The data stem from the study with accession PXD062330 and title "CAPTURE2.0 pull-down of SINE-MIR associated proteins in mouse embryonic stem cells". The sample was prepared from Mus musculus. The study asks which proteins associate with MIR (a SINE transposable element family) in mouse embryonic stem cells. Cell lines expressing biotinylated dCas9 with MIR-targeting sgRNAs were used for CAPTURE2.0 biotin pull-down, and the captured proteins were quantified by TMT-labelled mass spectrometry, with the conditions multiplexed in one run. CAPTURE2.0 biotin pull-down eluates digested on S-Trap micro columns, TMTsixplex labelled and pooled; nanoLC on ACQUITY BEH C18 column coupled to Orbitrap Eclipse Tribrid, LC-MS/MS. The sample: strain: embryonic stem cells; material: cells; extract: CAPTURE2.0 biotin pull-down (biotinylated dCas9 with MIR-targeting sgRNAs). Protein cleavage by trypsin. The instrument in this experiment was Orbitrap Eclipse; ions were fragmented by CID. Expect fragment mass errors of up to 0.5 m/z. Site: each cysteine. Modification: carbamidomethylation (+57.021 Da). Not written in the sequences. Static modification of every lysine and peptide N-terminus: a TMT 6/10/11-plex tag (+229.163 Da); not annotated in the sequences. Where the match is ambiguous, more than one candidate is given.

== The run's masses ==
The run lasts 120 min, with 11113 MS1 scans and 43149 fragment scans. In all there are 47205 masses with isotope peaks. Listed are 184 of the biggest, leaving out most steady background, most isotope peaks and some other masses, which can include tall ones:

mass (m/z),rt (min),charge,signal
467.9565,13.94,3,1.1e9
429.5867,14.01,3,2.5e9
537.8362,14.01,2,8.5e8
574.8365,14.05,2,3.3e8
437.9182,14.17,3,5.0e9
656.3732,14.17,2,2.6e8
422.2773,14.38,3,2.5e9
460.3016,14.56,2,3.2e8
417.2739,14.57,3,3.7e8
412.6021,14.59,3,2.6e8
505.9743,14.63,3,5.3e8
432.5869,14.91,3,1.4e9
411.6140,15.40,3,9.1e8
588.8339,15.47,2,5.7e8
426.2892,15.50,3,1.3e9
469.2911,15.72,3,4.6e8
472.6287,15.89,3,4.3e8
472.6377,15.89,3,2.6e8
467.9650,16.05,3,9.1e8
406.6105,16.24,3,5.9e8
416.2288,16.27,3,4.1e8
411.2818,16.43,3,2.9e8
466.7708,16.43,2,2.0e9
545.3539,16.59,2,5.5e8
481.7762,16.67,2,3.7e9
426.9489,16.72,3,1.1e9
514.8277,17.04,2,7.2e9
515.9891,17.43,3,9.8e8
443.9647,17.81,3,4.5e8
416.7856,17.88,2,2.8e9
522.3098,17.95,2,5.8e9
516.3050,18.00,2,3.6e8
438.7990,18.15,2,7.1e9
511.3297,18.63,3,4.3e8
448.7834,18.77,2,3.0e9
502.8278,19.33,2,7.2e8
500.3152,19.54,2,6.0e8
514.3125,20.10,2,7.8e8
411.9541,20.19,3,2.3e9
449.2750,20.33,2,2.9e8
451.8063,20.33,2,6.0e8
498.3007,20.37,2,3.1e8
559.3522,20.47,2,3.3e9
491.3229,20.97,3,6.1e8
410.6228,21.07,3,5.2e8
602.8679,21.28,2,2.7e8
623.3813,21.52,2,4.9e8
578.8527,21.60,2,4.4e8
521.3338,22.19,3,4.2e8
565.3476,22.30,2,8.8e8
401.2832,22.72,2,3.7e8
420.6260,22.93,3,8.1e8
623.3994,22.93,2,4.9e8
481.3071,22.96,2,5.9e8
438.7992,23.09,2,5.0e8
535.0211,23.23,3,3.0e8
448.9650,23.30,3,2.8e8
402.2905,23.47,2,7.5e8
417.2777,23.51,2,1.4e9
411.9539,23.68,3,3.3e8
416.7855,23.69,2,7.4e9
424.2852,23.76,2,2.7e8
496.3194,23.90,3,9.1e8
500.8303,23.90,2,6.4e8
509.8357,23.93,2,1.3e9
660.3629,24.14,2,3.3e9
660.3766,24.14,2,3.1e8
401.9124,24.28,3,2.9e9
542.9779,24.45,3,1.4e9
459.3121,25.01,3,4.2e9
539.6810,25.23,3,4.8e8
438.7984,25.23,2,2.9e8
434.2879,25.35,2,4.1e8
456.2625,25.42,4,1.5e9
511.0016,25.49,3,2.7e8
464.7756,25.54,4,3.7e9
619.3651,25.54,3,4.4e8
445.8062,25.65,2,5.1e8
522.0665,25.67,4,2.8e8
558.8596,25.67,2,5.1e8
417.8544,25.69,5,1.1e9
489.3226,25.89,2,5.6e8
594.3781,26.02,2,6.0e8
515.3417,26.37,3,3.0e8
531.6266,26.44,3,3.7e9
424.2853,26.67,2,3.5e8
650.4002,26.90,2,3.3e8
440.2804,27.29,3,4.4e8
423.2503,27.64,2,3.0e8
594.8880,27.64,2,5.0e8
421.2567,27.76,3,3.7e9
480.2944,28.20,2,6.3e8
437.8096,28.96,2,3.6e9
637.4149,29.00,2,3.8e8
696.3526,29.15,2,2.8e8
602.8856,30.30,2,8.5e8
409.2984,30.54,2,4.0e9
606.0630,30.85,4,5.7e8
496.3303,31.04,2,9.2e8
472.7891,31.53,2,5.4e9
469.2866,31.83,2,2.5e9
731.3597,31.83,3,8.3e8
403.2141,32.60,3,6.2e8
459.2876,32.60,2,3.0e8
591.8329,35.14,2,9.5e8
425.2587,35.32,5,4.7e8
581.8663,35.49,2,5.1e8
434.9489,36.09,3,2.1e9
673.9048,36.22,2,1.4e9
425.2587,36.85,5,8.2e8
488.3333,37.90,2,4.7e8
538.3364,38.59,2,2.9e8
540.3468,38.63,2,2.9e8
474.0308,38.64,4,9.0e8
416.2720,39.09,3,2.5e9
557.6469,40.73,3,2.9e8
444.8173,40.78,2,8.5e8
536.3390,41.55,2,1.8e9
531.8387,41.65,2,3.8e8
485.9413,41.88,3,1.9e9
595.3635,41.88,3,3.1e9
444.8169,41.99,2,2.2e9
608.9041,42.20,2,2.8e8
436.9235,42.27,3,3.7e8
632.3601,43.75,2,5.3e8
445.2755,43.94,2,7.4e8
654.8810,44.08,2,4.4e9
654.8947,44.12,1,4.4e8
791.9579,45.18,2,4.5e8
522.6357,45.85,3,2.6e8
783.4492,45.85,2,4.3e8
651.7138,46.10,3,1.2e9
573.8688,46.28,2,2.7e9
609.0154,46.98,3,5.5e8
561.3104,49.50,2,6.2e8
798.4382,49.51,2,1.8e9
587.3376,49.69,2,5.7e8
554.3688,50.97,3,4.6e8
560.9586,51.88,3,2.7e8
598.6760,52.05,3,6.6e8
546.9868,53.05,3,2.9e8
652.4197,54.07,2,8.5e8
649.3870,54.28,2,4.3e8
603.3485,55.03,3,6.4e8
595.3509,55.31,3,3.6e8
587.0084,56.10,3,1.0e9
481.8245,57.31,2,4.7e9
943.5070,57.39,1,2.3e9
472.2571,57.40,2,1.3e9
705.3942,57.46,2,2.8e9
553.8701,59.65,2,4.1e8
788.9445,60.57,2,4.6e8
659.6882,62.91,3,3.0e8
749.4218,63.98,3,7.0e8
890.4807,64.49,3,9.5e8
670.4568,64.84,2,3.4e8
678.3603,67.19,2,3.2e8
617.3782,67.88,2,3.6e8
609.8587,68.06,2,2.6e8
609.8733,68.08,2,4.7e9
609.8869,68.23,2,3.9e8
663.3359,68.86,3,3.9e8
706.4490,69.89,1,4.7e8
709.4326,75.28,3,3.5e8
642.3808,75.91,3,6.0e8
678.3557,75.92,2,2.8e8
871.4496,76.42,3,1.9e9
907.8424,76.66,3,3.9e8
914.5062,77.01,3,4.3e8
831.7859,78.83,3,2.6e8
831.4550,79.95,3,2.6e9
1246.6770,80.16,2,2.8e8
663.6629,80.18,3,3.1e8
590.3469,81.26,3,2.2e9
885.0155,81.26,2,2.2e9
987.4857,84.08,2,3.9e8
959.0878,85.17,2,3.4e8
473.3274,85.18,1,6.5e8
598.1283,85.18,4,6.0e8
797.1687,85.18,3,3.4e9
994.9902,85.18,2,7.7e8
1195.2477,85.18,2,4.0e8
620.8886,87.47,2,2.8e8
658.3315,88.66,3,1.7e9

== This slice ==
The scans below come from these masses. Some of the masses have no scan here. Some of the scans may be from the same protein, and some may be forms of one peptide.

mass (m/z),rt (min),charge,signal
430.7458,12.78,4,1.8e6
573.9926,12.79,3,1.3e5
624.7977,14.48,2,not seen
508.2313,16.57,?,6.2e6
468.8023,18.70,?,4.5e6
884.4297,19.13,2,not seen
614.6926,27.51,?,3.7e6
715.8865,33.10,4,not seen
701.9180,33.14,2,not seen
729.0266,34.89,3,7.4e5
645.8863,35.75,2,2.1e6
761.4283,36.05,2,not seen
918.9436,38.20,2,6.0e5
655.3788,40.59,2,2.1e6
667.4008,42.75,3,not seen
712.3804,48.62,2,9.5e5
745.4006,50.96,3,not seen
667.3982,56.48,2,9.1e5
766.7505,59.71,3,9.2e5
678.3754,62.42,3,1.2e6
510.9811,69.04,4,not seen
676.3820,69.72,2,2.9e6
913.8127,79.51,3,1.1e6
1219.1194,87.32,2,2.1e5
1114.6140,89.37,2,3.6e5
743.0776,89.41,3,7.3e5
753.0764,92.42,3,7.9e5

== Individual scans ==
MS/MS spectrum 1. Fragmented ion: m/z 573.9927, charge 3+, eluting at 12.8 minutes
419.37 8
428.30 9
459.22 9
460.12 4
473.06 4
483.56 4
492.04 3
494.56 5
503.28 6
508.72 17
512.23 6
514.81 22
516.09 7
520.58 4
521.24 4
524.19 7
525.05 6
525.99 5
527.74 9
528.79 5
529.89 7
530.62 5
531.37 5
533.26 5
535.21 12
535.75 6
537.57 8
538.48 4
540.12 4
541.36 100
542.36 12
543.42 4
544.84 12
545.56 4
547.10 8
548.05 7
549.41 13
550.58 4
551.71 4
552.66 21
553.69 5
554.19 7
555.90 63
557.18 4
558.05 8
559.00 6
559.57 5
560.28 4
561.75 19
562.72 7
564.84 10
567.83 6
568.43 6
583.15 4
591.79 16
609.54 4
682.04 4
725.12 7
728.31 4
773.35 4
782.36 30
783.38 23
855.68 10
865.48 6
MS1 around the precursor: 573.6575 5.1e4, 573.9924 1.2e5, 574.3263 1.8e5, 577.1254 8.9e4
Ions assigned: 855.68 [y5]; 428.30 [y5++]; 728.31 [b4]; 865.48 [b5 +H]
Best hit: QQNQHPEKPR
Certainty: very likely

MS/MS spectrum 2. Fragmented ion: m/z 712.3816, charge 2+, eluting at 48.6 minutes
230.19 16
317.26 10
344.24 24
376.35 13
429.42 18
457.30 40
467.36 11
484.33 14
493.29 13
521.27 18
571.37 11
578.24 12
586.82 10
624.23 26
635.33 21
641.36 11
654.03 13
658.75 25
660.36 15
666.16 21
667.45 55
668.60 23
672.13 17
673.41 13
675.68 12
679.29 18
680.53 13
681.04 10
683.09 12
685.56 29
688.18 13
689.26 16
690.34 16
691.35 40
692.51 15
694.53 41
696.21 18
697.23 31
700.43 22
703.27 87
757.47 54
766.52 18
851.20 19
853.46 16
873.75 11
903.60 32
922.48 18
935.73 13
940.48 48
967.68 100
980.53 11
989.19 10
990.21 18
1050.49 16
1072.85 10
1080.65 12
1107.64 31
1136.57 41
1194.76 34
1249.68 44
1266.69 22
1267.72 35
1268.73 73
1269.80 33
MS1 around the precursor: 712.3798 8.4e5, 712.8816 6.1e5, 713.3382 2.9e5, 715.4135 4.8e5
Ions assigned: 484.33 [y4]; 571.37 [y5 +S]; 903.60 [y9]; 1050.49 [y10 +F]; 1107.64 [y11 +G]; 317.26 [b1 +S]; 521.27 [b3 +GF]; 578.24 [b4 +G]; 635.33 [b5 +G]; 766.52 [b6 +M]; 853.46 [b7 +S]; 940.48 [b8 +S]; 1136.57 [b10 +PV]; 1249.68 [b11 +I]; 467.36 [y4-NH3]; 922.48 [b8-H2O]; 493.29 [a3]; 703.27 [prec-H2O++]
Best hit: SGFGGMSSPVIR
Certainty: near certain

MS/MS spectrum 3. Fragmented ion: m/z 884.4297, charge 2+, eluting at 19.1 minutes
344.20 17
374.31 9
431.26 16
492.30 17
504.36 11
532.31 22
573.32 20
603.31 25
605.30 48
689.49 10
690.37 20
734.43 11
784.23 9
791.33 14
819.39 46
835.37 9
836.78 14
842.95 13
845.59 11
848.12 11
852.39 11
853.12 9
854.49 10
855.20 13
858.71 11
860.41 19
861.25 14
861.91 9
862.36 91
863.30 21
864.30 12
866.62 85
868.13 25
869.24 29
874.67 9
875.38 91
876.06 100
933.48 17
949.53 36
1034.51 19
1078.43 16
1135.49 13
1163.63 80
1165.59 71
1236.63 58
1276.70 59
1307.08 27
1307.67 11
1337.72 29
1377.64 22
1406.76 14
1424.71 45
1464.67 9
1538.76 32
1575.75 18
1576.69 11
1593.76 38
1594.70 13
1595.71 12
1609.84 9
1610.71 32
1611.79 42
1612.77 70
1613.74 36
Ions assigned: 492.30 [y4]; 605.30 [y5 +I]; 734.43 [y6 +E]; 835.37 [y7 +T]; 949.53 [y8 +N]; 1078.43 [y9 +E]; 1165.59 [y10 +S]; 1236.63 [y11 +A]; 1337.72 [y12 +T]; 1424.71 [y13 +S]; 344.20 [b1 +N]; 431.26 [b2 +S]; 532.31 [b3 +T]; 603.31 [b4 +A]; 690.37 [b5 +S]; 819.39 [b6 +E]; 933.48 [b7 +N]; 1034.51 [b8 +T]; 1163.63 [b9 +E]; 1276.70 [b10 +I]; 1377.64 [b11 +T]; 1464.67 [b12 +S]; 1593.76 [b13 +E]; 374.31 [y3-NH3]; 1575.75 [b13-H2O]; 504.36 [a3]; 875.38 [prec-H2O++]; 1576.69 [b13-H2O iso1]; 1594.70 [b13 iso1]
Best hit: NSTASENTEITSER
Certainty: near certain

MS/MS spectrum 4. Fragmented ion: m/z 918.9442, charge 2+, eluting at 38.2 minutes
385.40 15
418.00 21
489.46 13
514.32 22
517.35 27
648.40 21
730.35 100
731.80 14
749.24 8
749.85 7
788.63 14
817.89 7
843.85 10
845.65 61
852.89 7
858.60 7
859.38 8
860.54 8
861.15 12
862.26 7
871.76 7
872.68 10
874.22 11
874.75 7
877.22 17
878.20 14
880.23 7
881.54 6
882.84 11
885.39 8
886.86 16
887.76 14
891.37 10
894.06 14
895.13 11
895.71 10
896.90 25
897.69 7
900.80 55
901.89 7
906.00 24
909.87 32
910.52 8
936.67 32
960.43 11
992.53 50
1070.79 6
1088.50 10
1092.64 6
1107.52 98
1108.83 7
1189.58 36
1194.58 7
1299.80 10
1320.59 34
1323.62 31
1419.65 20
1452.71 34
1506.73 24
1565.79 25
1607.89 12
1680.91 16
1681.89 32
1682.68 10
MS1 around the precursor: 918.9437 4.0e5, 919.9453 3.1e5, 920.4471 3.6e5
Ions assigned: 385.40 [y3 +LPR]; 514.32 [y4 +E]; 730.35 [y6 +SE]; 845.65 [y7 +D]; 960.43 [y8 +D]; 1088.50 [y9 +Q]; 1189.58 [y10 +T]; 1320.59 [y11 +M]; 1419.65 [y12 +V]; 1506.73 [y13 +S]; 517.35 [b3 +TSV]; 648.40 [b4 +M]; 992.53 [b7 +TQD]; 1107.52 [b8 +D]; 1194.58 [b9 +S]; 1323.62 [b10 +E]; 1452.71 [b11 +E]; 1565.79 [b12 +L]; 859.38 [b6-H2O]; 489.46 [a3]; 909.87 [prec-H2O++]
Best hit: TSVMTQDDSEELPR
Certainty: near certain

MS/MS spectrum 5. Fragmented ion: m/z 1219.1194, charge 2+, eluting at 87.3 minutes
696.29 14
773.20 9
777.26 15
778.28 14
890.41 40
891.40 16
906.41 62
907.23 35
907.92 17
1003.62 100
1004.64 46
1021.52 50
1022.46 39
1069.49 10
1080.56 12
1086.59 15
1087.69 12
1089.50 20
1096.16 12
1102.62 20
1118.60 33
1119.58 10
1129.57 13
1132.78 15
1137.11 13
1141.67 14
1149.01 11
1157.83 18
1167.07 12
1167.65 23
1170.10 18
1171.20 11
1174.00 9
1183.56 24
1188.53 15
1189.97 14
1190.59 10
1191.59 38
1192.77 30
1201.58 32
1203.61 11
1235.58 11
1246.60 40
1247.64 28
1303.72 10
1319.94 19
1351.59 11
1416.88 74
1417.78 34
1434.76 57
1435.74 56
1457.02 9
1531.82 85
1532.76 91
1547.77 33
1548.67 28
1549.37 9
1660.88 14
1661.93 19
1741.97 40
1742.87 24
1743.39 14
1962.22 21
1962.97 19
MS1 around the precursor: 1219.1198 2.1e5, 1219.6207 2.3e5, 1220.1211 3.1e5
Ions assigned: 696.29 [y6]; 906.41 [y8 +PL]; 1021.52 [y9 +D]; 1191.59 [y11 +GL]; 1434.76 [y13 +DQ]; 1547.77 [y14 +L]; 1660.88 [y15 +L]; 890.41 [b6]; 1003.62 [b7 +L]; 1118.60 [b8 +D]; 1246.60 [b9 +Q]; 1303.72 [b10 +G]; 1416.88 [b11 +L]; 1531.82 [b12 +D]; 1741.97 [b14 +PL]; 891.40 [b6 iso1]; 907.23 [y8 iso1]; 1004.64 [b7 iso1]; 1022.46 [y9 iso1]; 1119.58 [b8 iso1]; 1192.77 [y11 iso1]; 1247.64 [b9 iso1]; 1417.78 [b11 iso1]; 1435.74 [y13 iso1]; 1532.76 [b12 iso1]; 1548.67 [y14 iso1]; 1742.87 [b14 iso1]
Best hit: ESSLMLLDQGLDPLGYEIQS
Certainty: near certain

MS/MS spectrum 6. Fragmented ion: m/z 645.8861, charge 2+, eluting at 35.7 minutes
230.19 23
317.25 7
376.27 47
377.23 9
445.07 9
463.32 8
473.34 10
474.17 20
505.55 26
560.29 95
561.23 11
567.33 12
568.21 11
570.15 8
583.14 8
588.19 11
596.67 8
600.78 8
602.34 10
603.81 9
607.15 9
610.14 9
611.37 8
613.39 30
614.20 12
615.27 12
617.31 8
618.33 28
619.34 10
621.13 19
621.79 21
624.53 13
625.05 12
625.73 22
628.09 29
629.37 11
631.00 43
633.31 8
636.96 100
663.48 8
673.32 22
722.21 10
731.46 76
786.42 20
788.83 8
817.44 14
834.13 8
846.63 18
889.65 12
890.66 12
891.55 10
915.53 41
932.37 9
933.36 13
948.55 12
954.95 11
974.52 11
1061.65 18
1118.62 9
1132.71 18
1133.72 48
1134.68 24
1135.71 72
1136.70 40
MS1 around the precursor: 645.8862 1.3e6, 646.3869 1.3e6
Ions assigned: 376.27 [y1 +K]; 618.33 [y3 +IE]; 731.46 [y4 +I]; 846.63 [y5 +D]; 974.52 [y6 +Q]; 317.25 [b1 +S]; 560.29 [b3 +QD]; 673.32 [b4 +I]; 786.42 [b5 +I]; 915.53 [b6 +E]; 636.96 [prec-H2O++]; 377.23 [y1 iso1]; 561.23 [b3 iso1]; 619.34 [y3 iso1]
Best hit: SQDIIEK
Certainty: near certain

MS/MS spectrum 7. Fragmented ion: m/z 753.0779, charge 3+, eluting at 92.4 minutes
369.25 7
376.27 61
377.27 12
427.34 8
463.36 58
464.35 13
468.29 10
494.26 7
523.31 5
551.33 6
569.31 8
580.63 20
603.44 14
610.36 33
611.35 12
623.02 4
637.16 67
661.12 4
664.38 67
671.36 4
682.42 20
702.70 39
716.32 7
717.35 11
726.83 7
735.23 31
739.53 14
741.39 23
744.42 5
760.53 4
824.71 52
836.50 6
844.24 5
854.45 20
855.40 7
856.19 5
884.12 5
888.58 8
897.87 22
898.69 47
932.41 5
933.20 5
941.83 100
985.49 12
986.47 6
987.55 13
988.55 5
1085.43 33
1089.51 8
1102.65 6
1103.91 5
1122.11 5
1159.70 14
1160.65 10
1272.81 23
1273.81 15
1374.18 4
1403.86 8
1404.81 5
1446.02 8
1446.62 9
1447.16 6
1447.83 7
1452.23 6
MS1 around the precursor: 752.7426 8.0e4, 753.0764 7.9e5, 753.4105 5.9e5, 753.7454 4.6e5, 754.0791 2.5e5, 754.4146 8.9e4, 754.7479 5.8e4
Ions assigned: 376.27 [y1 +K]; 463.36 [y2 +S]; 610.36 [y3 +F]; 739.53 [y4 +E]; 854.45 [y5 +D]; 985.49 [y6 +M]; 603.44 [b3 +FLI]; 888.58 [b6 +LGD]; 987.55 [b7 +V]; 1102.65 [b8 +D]; 1159.70 [b9 +G]; 580.63 [b9++]; 1272.81 [b10 +L]; 637.16 [b10++]; 1403.86 [b11 +M]; 702.70 [b11++]; 824.71 [b13++ +DE]; 897.87 [b14++ +F]; 941.83 [b15++ +S]; 836.50 [y5-H2O]; 569.31 [y8-H2O++]; 464.35 [y2 iso1]; 611.35 [y3 iso1]; 855.40 [y5 iso1]; 986.47 [y6 iso1]; 988.55 [b7 iso1]; 1160.65 [b9 iso1]; 1273.81 [b10 iso1]; 1404.81 [b11 iso1]
Best hit: FLILGDVDGLMDEFSK
Certainty: near certain

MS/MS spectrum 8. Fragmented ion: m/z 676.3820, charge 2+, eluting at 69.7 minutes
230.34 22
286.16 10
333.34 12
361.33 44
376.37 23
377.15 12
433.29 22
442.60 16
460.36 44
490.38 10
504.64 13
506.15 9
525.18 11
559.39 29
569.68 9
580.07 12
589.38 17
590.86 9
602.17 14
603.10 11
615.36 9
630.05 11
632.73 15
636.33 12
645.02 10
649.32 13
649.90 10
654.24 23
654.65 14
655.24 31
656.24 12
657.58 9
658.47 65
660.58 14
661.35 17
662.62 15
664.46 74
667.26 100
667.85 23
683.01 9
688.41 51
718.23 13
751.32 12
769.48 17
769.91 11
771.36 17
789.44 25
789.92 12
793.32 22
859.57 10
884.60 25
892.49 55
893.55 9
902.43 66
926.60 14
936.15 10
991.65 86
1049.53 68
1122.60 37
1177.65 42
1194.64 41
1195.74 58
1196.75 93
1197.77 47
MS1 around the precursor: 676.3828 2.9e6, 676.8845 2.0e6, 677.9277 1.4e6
Ions assigned: 664.46 [y5]; 793.32 [y6 +E]; 892.49 [y7 +V]; 991.65 [y8 +V]; 361.33 [b1 +M]; 460.36 [b2 +V]; 559.39 [b3 +V]; 688.41 [b4 +E]; 789.44 [b5 +T]; 902.43 [b6 +L]; 1049.53 [b7 +F]; 1177.65 [b8 +Q]; 286.16 [y2-NH3]; 433.29 [y3-NH3]; 771.36 [b5-H2O]; 884.60 [b6-H2O]; 667.26 [prec-H2O++]; 893.55 [y7 iso1]
Best hit: MVVETLFQR
Certainty: near certain

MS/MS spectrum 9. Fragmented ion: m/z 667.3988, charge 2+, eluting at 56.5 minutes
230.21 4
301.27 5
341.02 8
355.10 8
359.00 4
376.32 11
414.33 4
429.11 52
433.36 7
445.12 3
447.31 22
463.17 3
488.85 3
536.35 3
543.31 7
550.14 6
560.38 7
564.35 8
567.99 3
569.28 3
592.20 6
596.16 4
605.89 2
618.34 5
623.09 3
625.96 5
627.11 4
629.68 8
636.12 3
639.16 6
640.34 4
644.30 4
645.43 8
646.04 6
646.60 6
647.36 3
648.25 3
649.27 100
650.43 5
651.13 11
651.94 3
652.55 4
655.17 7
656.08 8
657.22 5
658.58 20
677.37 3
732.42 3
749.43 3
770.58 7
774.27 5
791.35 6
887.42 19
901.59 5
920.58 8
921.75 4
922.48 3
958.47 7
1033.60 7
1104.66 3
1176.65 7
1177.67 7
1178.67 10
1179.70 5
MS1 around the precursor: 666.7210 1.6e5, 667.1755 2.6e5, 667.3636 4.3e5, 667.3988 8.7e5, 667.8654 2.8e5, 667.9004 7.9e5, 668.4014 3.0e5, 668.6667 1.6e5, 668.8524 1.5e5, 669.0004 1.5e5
Ions assigned: 376.32 [y1 +K]; 433.36 [y2 +G]; 564.35 [y3 +M]; 677.37 [y4 +L]; 920.58 [y6 +EN]; 1033.60 [y7 +I]; 301.27 [b1 +A]; 414.33 [b2 +I]; 543.31 [b3 +E]; 770.58 [b5 +NL]; 901.59 [b6 +M]; 958.47 [b7 +G]; 658.58 [prec-H2O++]; 921.75 [y6 iso1]
Best hit: AIENLMGK
Certainty: near certain

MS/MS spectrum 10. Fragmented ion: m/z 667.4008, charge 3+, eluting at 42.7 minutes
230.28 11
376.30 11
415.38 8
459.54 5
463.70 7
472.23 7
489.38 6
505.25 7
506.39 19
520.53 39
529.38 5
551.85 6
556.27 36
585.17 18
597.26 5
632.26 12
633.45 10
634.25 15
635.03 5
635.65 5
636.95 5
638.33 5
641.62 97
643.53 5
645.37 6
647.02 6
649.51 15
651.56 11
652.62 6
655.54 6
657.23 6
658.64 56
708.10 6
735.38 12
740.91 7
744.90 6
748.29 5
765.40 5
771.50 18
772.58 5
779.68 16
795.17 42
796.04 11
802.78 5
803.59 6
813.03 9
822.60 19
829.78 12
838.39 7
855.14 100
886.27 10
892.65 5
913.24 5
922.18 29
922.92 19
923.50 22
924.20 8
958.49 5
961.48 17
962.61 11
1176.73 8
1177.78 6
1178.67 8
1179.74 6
Ions assigned: 376.30 [y1 +K]; 505.25 [y2 +E]; 634.25 [y3 +E]; 735.38 [y4 +T]; 961.48 [y6 +PE]; 829.78 [y10++]; 415.38 [b3++ +LEK]; 520.53 [b5++ +PL]; 813.03 [b10++]; 962.61 [y6 iso1]
Best hit: LEKPLPETEEK
Certainty: very likely

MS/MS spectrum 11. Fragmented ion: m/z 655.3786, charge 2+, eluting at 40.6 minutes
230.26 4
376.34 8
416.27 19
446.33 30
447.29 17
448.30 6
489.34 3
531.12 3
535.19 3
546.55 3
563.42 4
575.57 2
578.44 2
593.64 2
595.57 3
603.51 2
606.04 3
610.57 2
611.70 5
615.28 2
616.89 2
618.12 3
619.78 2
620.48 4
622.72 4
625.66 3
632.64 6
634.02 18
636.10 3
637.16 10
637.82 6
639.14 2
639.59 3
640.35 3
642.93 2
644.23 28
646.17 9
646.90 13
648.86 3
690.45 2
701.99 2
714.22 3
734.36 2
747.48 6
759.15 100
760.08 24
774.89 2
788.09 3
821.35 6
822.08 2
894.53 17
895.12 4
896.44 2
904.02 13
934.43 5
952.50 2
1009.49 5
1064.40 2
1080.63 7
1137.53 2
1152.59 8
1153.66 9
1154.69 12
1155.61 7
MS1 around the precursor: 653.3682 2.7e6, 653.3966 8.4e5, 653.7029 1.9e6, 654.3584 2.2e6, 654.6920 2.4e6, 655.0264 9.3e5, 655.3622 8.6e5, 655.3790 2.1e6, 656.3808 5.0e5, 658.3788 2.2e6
Ions assigned: 376.34 [y1 +K]; 489.34 [y2 +I]; 603.51 [y3 +N]; 690.45 [y4 +S]; 747.48 [y5 +G]; 894.53 [y6 +F]; 1009.49 [y7 +D]; 416.27 [b2 +AD]; 563.42 [b3 +F]; 620.48 [b4 +G]; 821.35 [b6 +SN]; 934.43 [b7 +I]; 646.17 [prec-H2O++]
Best hit: ADFGSNIK
Certainty: near certain

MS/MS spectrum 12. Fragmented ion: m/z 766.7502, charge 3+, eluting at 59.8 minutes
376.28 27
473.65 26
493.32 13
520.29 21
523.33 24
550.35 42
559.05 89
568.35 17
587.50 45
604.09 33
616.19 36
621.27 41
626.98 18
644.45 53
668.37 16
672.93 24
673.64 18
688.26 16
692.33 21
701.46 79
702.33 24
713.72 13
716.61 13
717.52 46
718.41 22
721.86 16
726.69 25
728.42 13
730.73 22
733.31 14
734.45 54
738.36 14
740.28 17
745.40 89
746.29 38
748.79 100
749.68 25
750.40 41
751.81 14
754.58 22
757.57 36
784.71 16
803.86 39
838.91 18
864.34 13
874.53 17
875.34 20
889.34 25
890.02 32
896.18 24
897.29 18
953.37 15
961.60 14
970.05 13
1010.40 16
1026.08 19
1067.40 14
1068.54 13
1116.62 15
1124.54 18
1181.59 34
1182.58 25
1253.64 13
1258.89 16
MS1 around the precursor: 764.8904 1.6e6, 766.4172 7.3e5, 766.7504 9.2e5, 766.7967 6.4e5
Ions assigned: 376.28 [y1 +K]; 520.29 [y3 +GS]; 1116.62 [y9]; 559.05 [y9++]; 1253.64 [y10 +H]; 523.33 [b8++]; 673.64 [b10++ +HY]; 890.02 [b15++]
Best hit: AGVLDGRFHYGTAFGGSK
Certainty: toss-up

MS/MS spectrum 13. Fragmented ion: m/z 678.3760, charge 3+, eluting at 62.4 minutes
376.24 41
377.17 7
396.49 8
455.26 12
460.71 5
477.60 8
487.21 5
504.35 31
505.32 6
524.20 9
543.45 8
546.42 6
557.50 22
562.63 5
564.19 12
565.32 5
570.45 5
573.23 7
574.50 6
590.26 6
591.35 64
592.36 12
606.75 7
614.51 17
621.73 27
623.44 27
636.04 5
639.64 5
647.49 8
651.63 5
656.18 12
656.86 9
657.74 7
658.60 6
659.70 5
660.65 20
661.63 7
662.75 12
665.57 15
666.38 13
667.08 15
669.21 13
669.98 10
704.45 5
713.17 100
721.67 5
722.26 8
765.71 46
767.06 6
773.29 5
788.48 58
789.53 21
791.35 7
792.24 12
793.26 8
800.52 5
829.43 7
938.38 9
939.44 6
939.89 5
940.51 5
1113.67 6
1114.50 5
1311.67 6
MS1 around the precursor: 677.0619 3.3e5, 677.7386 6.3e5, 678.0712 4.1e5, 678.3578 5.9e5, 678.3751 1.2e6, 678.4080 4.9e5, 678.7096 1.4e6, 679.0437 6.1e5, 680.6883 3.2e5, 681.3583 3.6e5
Ions assigned: 376.24 [y1 +K]; 504.35 [y2 +Q]; 591.35 [y3 +S]; 704.45 [y4 +L]; 791.35 [y5 +S]; 396.49 [y5++]; 623.44 [y9++]; 788.48 [b6]; 1113.67 [b9 +PDI]; 557.50 [b9++]; 621.73 [b10++ +E]; 665.57 [b11++ +S]; 722.26 [b12++ +L]; 765.71 [b13++ +S]; 829.43 [b14++ +Q]; 614.51 [y9-H2O++]; 1311.67 [b11-H2O]; 713.17 [b12-H2O++]; 377.17 [y1 iso1]; 505.32 [y2 iso1]; 592.36 [y3 iso1]; 789.53 [b6 iso1]; 1114.50 [b9 iso1]
Best hit: GIDSSVPDIESLSQK
Certainty: near certain

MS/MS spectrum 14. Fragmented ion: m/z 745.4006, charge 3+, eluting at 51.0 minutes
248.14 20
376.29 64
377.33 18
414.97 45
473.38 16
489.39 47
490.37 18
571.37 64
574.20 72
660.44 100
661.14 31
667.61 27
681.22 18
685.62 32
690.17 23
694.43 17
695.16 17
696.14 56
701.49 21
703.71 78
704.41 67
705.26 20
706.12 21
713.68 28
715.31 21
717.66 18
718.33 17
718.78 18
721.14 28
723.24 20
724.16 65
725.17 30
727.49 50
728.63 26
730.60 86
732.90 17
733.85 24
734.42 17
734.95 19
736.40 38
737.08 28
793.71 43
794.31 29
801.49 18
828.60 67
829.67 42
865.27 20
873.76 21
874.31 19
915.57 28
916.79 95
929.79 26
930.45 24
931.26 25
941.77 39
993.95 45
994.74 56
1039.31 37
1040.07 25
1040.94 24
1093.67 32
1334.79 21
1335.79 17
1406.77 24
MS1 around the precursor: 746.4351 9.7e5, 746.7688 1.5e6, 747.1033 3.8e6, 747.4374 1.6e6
Ions assigned: 376.29 [y1 +K]; 489.39 [y2 +L]; 828.60 [y5 +PEI]; 414.97 [y5++]; 915.57 [y6 +S]; 715.31 [y11++]; 931.26 [y15++]; 660.44 [b11++]; 1406.77 [b12 +S]; 703.71 [b12++]; 873.76 [b15++ +PEI]; 929.79 [b16++ +L]; 874.31 [b7-H2O]; 377.33 [y1 iso1]; 490.37 [y2 iso1]; 829.67 [y5 iso1]
Best hit: GSSESQSLENASPEILK
Certainty: very likely

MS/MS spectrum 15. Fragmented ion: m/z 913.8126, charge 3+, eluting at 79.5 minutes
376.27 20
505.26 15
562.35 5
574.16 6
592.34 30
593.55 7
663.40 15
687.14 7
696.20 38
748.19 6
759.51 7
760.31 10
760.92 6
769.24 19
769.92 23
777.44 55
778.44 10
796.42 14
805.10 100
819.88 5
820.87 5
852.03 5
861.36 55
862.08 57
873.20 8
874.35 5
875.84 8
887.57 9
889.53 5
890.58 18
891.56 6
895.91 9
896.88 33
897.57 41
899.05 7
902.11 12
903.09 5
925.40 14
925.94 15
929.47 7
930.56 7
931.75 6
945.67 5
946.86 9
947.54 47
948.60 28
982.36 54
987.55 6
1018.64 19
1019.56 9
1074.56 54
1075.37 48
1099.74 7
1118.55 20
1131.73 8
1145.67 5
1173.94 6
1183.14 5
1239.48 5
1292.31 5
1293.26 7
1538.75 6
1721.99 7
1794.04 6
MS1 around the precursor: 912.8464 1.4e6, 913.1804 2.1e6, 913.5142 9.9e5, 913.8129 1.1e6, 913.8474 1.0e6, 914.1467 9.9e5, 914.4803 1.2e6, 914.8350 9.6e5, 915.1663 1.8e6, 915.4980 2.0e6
Ions assigned: 376.27 [y1 +K]; 505.26 [y2 +E]; 592.34 [y3 +S]; 663.40 [y4 +A]; 777.44 [y5 +N]; 890.58 [y6 +I]; 947.54 [y7 +G]; 1018.64 [y8 +A]; 1131.73 [y9 +I]; 887.57 [b6]; 1145.67 [b8 +EE]; 696.20 [b10++ +NM]; 769.24 [b11++ +F]; 805.10 [b12++ +A]; 1721.99 [b13 +I]; 861.36 [b13++]; 896.88 [b14++ +A]; 925.94 [b15++ +G]; 982.36 [b16++ +I]; 1074.56 [b18++ +NA]; 1118.55 [b19++ +S]; 759.51 [y5-H2O]; 929.47 [y7-H2O]; 930.56 [y7-NH3]; 760.31 [b11-H2O++ or y5-NH3]; 778.44 [y5 iso1]; 891.56 [y6 iso1]; 948.60 [y7 iso1]; 1019.56 [y8 iso1]
Best hit: IQSSLEEENMFAIAGINASEK
Certainty: near certain

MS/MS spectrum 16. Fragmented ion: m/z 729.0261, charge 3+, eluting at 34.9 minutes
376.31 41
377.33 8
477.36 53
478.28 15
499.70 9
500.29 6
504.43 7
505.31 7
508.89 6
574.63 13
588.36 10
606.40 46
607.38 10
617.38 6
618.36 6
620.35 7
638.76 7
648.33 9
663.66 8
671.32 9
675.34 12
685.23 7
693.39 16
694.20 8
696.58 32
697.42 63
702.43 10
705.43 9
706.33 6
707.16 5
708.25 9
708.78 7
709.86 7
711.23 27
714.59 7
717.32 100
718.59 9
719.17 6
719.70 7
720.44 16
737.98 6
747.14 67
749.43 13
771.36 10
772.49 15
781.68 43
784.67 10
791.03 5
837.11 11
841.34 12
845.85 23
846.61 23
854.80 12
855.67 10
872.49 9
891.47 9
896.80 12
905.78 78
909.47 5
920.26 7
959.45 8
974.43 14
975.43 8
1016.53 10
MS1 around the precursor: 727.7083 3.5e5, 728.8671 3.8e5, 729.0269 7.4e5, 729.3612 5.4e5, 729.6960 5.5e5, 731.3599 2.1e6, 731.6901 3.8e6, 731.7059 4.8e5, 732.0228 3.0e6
Ions assigned: 376.31 [y1 +K]; 477.36 [y2 +T]; 606.40 [y3 +E]; 693.39 [y4 +S]; 909.47 [y6 +DT]; 708.25 [y11++]; 771.36 [b5]; 872.49 [b6 +T]; 959.45 [b7 +S]; 1016.53 [b8 +G]; 508.89 [b8++]; 574.63 [b9++ +M]; 638.76 [b10++ +E]; 696.58 [b11++ +D]; 747.14 [b12++ +T]; 905.78 [b15++ +SET]; 588.36 [y3-H2O]; 675.34 [y4-H2O]; 891.47 [y6-H2O]; 737.98 [b12-H2O++]; 781.68 [b13-H2O++]; 377.33 [y1 iso1]; 478.28 [y2 iso1]; 607.38 [y3 iso1]; 694.20 [y4 iso1]
Best hit: LDNAQTSGMEDTSETK
Certainty: near certain

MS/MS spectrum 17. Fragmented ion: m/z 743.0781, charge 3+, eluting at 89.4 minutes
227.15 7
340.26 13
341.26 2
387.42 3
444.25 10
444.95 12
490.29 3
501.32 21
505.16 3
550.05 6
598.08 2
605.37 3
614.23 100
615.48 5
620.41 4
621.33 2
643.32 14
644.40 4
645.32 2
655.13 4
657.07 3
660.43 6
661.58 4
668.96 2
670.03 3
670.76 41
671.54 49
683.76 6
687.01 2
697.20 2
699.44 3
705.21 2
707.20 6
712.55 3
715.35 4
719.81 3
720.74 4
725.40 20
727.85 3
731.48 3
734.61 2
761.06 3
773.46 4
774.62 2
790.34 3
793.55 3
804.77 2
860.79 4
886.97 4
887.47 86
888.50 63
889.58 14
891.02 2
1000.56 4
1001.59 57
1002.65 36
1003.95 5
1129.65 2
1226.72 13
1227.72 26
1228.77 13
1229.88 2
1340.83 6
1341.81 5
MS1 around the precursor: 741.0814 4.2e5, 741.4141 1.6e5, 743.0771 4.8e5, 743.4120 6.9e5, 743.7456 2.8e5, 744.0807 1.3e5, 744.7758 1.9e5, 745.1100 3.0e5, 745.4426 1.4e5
Ions assigned: 643.32 [y5]; 790.34 [y6 +F]; 887.47 [y7 +P]; 444.25 [y7++]; 1000.56 [y8 +L]; 1129.65 [y9 +E]; 1226.72 [y10 +P]; 727.85 [y12++ +DL]; 660.43 [b4]; 773.46 [b5 +L]; 444.95 [b6++ +D]; 1001.59 [b7 +L]; 550.05 [b8++ +P]; 1227.72 [b9 +E]; 1340.83 [b10 +L]; 614.23 [b9++ or y10++]; 670.76 [b10++ or y11++]; 644.40 [y5 iso1]; 774.62 [b5 iso1]; 1002.65 [b7 iso1]; 1228.77 [b9 iso1]; 1341.81 [b10 iso1]
Best hit: YGPLLDLPELPFPELER
Certainty: near certain

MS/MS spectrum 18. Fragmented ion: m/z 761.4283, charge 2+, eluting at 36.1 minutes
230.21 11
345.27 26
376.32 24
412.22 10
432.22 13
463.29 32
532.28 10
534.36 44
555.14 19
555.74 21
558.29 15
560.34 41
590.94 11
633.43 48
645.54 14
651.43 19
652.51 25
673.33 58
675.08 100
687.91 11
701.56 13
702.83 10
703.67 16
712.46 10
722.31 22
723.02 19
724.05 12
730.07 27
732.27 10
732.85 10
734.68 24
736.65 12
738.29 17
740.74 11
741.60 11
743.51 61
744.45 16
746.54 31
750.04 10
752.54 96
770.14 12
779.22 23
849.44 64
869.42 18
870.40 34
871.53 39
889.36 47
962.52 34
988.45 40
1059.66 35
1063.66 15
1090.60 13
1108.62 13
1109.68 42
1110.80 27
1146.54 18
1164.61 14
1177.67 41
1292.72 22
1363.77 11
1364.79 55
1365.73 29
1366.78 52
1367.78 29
Ions assigned: 376.32 [y1 +K]; 463.29 [y2 +S]; 534.36 [y3 +A]; 633.43 [y4 +V]; 849.44 [y6 +SE]; 962.52 [y7 +L]; 1090.60 [y8 +Q]; 1177.67 [y9 +S]; 345.27 [b1 +D]; 432.22 [b2 +S]; 560.34 [b3 +Q]; 673.33 [b4 +L]; 889.36 [b6 +SE]; 988.45 [b7 +V]; 1059.66 [b8 +A]; 1146.54 [b9 +S]; 532.28 [a3]; 752.54 [prec-H2O++]
Best hit: DSQLSEVASK
Certainty: near certain

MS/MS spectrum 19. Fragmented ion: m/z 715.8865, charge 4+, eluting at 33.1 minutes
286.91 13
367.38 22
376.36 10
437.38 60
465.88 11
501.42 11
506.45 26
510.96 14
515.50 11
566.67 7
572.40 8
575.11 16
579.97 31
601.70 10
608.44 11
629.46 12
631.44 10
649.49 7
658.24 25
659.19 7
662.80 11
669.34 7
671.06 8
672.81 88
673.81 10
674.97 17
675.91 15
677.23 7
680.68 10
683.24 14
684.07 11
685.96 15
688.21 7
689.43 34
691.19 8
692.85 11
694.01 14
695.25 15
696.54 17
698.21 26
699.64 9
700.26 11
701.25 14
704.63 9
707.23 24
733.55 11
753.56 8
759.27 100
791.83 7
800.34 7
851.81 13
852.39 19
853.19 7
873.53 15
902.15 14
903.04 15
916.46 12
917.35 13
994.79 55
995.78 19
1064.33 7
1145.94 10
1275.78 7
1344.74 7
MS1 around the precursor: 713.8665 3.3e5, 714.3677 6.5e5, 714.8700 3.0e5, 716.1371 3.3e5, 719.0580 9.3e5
Ions assigned: 376.36 [y1 +K]; 733.55 [y2 +K]; 367.38 [y2++]; 510.96 [y5++ +TAD]; 575.11 [y6++ +Q]; 631.44 [y7++ +L]; 674.97 [y8++ +S]; 759.27 [y10++ +PA]; 852.39 [y12++ +GE]; 916.46 [y13++ +E]; 994.79 [y15++ +GV]; 572.40 [b3 +RAD]; 286.91 [b3++]; 629.46 [b4 +G]; 873.53 [b6 +ED]; 437.38 [b6++]; 465.88 [b7++ +G]; 515.50 [b8++ +V]; 579.97 [b9++ +E]; 608.44 [b10++ +G]; 1344.74 [b11 +E]; 672.81 [b11++]; 800.34 [b14++ +PAS]; 1064.33 [b19++]; 506.45 [y10+++ or b8-H2O++]
Best hit: RADGEDGVEGEPASLQTADKK
Certainty: near certain

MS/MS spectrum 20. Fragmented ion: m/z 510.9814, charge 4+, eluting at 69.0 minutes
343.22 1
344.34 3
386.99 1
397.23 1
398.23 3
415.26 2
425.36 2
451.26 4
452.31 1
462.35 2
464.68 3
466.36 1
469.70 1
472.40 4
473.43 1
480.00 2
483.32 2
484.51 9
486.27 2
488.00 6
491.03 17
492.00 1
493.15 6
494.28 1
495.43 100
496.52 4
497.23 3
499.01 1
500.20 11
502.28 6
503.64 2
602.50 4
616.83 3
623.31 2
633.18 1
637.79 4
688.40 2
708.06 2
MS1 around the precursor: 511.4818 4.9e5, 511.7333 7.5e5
Ions assigned: no ion series assigned
Best hit: no peptide assigned

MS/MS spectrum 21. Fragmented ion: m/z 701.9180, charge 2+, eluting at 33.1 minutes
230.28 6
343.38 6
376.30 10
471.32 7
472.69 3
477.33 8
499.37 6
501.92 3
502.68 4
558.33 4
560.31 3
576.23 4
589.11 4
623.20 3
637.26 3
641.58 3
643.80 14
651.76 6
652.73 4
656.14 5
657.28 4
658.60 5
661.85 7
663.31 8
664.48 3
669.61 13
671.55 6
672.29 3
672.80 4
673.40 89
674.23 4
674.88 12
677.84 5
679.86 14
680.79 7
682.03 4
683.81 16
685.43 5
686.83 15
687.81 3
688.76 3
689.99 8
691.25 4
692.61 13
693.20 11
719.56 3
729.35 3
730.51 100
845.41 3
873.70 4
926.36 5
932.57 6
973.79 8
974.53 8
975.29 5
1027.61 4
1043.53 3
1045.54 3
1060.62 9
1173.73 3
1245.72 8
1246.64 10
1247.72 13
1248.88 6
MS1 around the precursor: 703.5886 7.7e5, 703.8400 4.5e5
Ions assigned: 376.30 [y1 +K]; 477.33 [y2 +T]; 730.51 [y5 +GPV]; 932.57 [y7 +SN[Deamidated]]; 1060.62 [y8 +Q]; 343.38 [b1 +L]; 471.32 [b2 +Q]; 558.33 [b3 +S]; 1027.61 [b8]; 1043.53 [y8-NH3]; 673.40 [y4 or b4]; 693.20 [prec-H2O++]
Best hit: LQSN[Deamidated]GPVTK
Certainty: likely

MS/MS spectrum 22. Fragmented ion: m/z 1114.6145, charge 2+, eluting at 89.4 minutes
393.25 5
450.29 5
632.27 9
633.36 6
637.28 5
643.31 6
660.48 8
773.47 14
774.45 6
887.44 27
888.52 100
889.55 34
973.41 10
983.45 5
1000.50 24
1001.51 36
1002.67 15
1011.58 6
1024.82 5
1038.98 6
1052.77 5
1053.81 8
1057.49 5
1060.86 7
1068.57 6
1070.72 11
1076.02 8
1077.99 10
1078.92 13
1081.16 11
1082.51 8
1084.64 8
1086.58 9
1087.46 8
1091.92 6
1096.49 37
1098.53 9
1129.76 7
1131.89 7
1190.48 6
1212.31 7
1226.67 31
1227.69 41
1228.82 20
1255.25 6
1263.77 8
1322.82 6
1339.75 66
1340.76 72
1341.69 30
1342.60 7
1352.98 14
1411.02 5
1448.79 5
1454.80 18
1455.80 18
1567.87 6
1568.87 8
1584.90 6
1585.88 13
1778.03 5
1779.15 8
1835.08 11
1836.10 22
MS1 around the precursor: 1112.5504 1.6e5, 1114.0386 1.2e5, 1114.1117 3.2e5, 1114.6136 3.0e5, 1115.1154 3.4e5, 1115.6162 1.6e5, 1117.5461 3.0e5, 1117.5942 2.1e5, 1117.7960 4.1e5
Ions assigned: 643.31 [y5]; 887.44 [y7 +PF]; 1000.50 [y8 +L]; 1226.67 [y10 +PE]; 1339.75 [y11 +L]; 1454.80 [y12 +D]; 1567.87 [y13 +L]; 1778.03 [y15 +PL]; 1835.08 [y16 +G]; 393.25 [b1 +Y]; 450.29 [b2 +G]; 660.48 [b4 +PL]; 773.47 [b5 +L]; 888.52 [b6 +D]; 1001.51 [b7 +L]; 1098.53 [b8 +P]; 1227.69 [b9 +E]; 1340.76 [b10 +L]; 1584.90 [b12 +PF]; 632.27 [a4]; 1070.72 [a8]; 774.45 [b5 iso1]; 889.55 [b6 iso1]; 1002.67 [b7 iso1]; 1228.82 [b9 iso1]; 1341.69 [b10 iso1]; 1455.80 [y12 iso1]
Best hit: YGPLLDLPELPFPELER isolated at M+1
Certainty: near certain

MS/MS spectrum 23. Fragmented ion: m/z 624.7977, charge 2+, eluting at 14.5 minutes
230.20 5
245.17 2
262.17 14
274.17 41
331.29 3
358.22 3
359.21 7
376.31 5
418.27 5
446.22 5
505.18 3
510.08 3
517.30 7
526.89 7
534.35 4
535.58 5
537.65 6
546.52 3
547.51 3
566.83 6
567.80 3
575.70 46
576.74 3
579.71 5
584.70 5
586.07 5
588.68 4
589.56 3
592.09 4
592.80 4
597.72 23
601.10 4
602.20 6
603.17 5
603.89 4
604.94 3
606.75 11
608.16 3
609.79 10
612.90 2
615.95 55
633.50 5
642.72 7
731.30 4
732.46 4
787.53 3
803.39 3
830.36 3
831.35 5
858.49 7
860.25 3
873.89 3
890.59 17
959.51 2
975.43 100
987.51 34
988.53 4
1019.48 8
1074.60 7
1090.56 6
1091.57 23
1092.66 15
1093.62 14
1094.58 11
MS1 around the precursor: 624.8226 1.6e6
Ions assigned: 274.17 [y2 +VR]; 890.59 [y7]; 359.21 [b1 +E]; 602.20 [b3 +NE]; 731.30 [b4 +E]; 860.25 [b5 +E]; 975.43 [b6 +D]; 1074.60 [b7 +V]; 331.29 [a1]; 615.95 [prec-H2O++]
Best hit: ENEEEDVR
Certainty: very likely

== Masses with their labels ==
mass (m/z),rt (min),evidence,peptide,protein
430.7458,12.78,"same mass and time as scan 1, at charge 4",QQNQHPEKPR,Pcm1
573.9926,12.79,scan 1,QQNQHPEKPR,Pcm1
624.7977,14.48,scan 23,ENEEEDVR,a variant or close relative of Pcm1
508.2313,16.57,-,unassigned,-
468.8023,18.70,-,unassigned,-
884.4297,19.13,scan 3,NSTASENTEITSER,Rsf1
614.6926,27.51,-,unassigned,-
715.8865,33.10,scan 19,RADGEDGVEGEPASLQTADKK,Rsf1
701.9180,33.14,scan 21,LQSN[Deamidated]GPVTK (uncertain),"Nolc1, if the peptide is right"
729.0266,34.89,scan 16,LDNAQTSGMEDTSETK,Rsf1
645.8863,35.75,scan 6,SQDIIEK,Rsf1
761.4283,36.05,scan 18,DSQLSEVASK,Nolc1
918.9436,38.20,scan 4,TSVMTQDDSEELPR,Nup107
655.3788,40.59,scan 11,ADFGSNIK,Rsf1
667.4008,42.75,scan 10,LEKPLPETEEK,Rsf1
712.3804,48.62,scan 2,SGFGGMSSPVIR,Nup107
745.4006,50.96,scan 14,GSSESQSLENASPEILK,Rsf1
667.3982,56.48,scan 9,AIENLMGK,Rsf1
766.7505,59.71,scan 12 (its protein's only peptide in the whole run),AGVLDGRFHYGTAFGGSK (uncertain),"Polr3b, if the peptide is right (rests on one peptide)"
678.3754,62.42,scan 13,GIDSSVPDIESLSQK,Rsf1
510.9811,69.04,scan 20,unassigned,-
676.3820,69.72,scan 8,MVVETLFQR,Nup107
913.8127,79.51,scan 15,IQSSLEEENMFAIAGINASEK,Nup107
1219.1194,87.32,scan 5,ESSLMLLDQGLDPLGYEIQS,Nup107
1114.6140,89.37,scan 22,YGPLLDLPELPFPELER isolated at M+1,Rsf1
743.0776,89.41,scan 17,YGPLLDLPELPFPELER,Rsf1
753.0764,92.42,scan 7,FLILGDVDGLMDEFSK,Nup107

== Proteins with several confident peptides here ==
- Scans 1 and 23: 2 peptides of Pericentriolar material 1 protein (Pcm1, Q9R0L6) or of its close relatives.
- Scans 2, 4, 5, 7, 8 and 15: 6 peptides of Nuclear pore complex protein Nup107 (Nup107, Q8BH74). These scans cover residues 4-15, 231-260, 468-481, 519-534 and 907-926 of its 926 residues.
- Scans 3, 6, 9, 10, 11, 13, 14, 16, 17, 19 and 22: 10 peptides of Remodeling and spacing factor 1 (Rsf1, E9PWW9). These scans cover residues 38-54, 300-310, 356-370, 516-530, 657-673, 686-701, 718-731, 803-823 and 1379-1386 of its 1441 residues.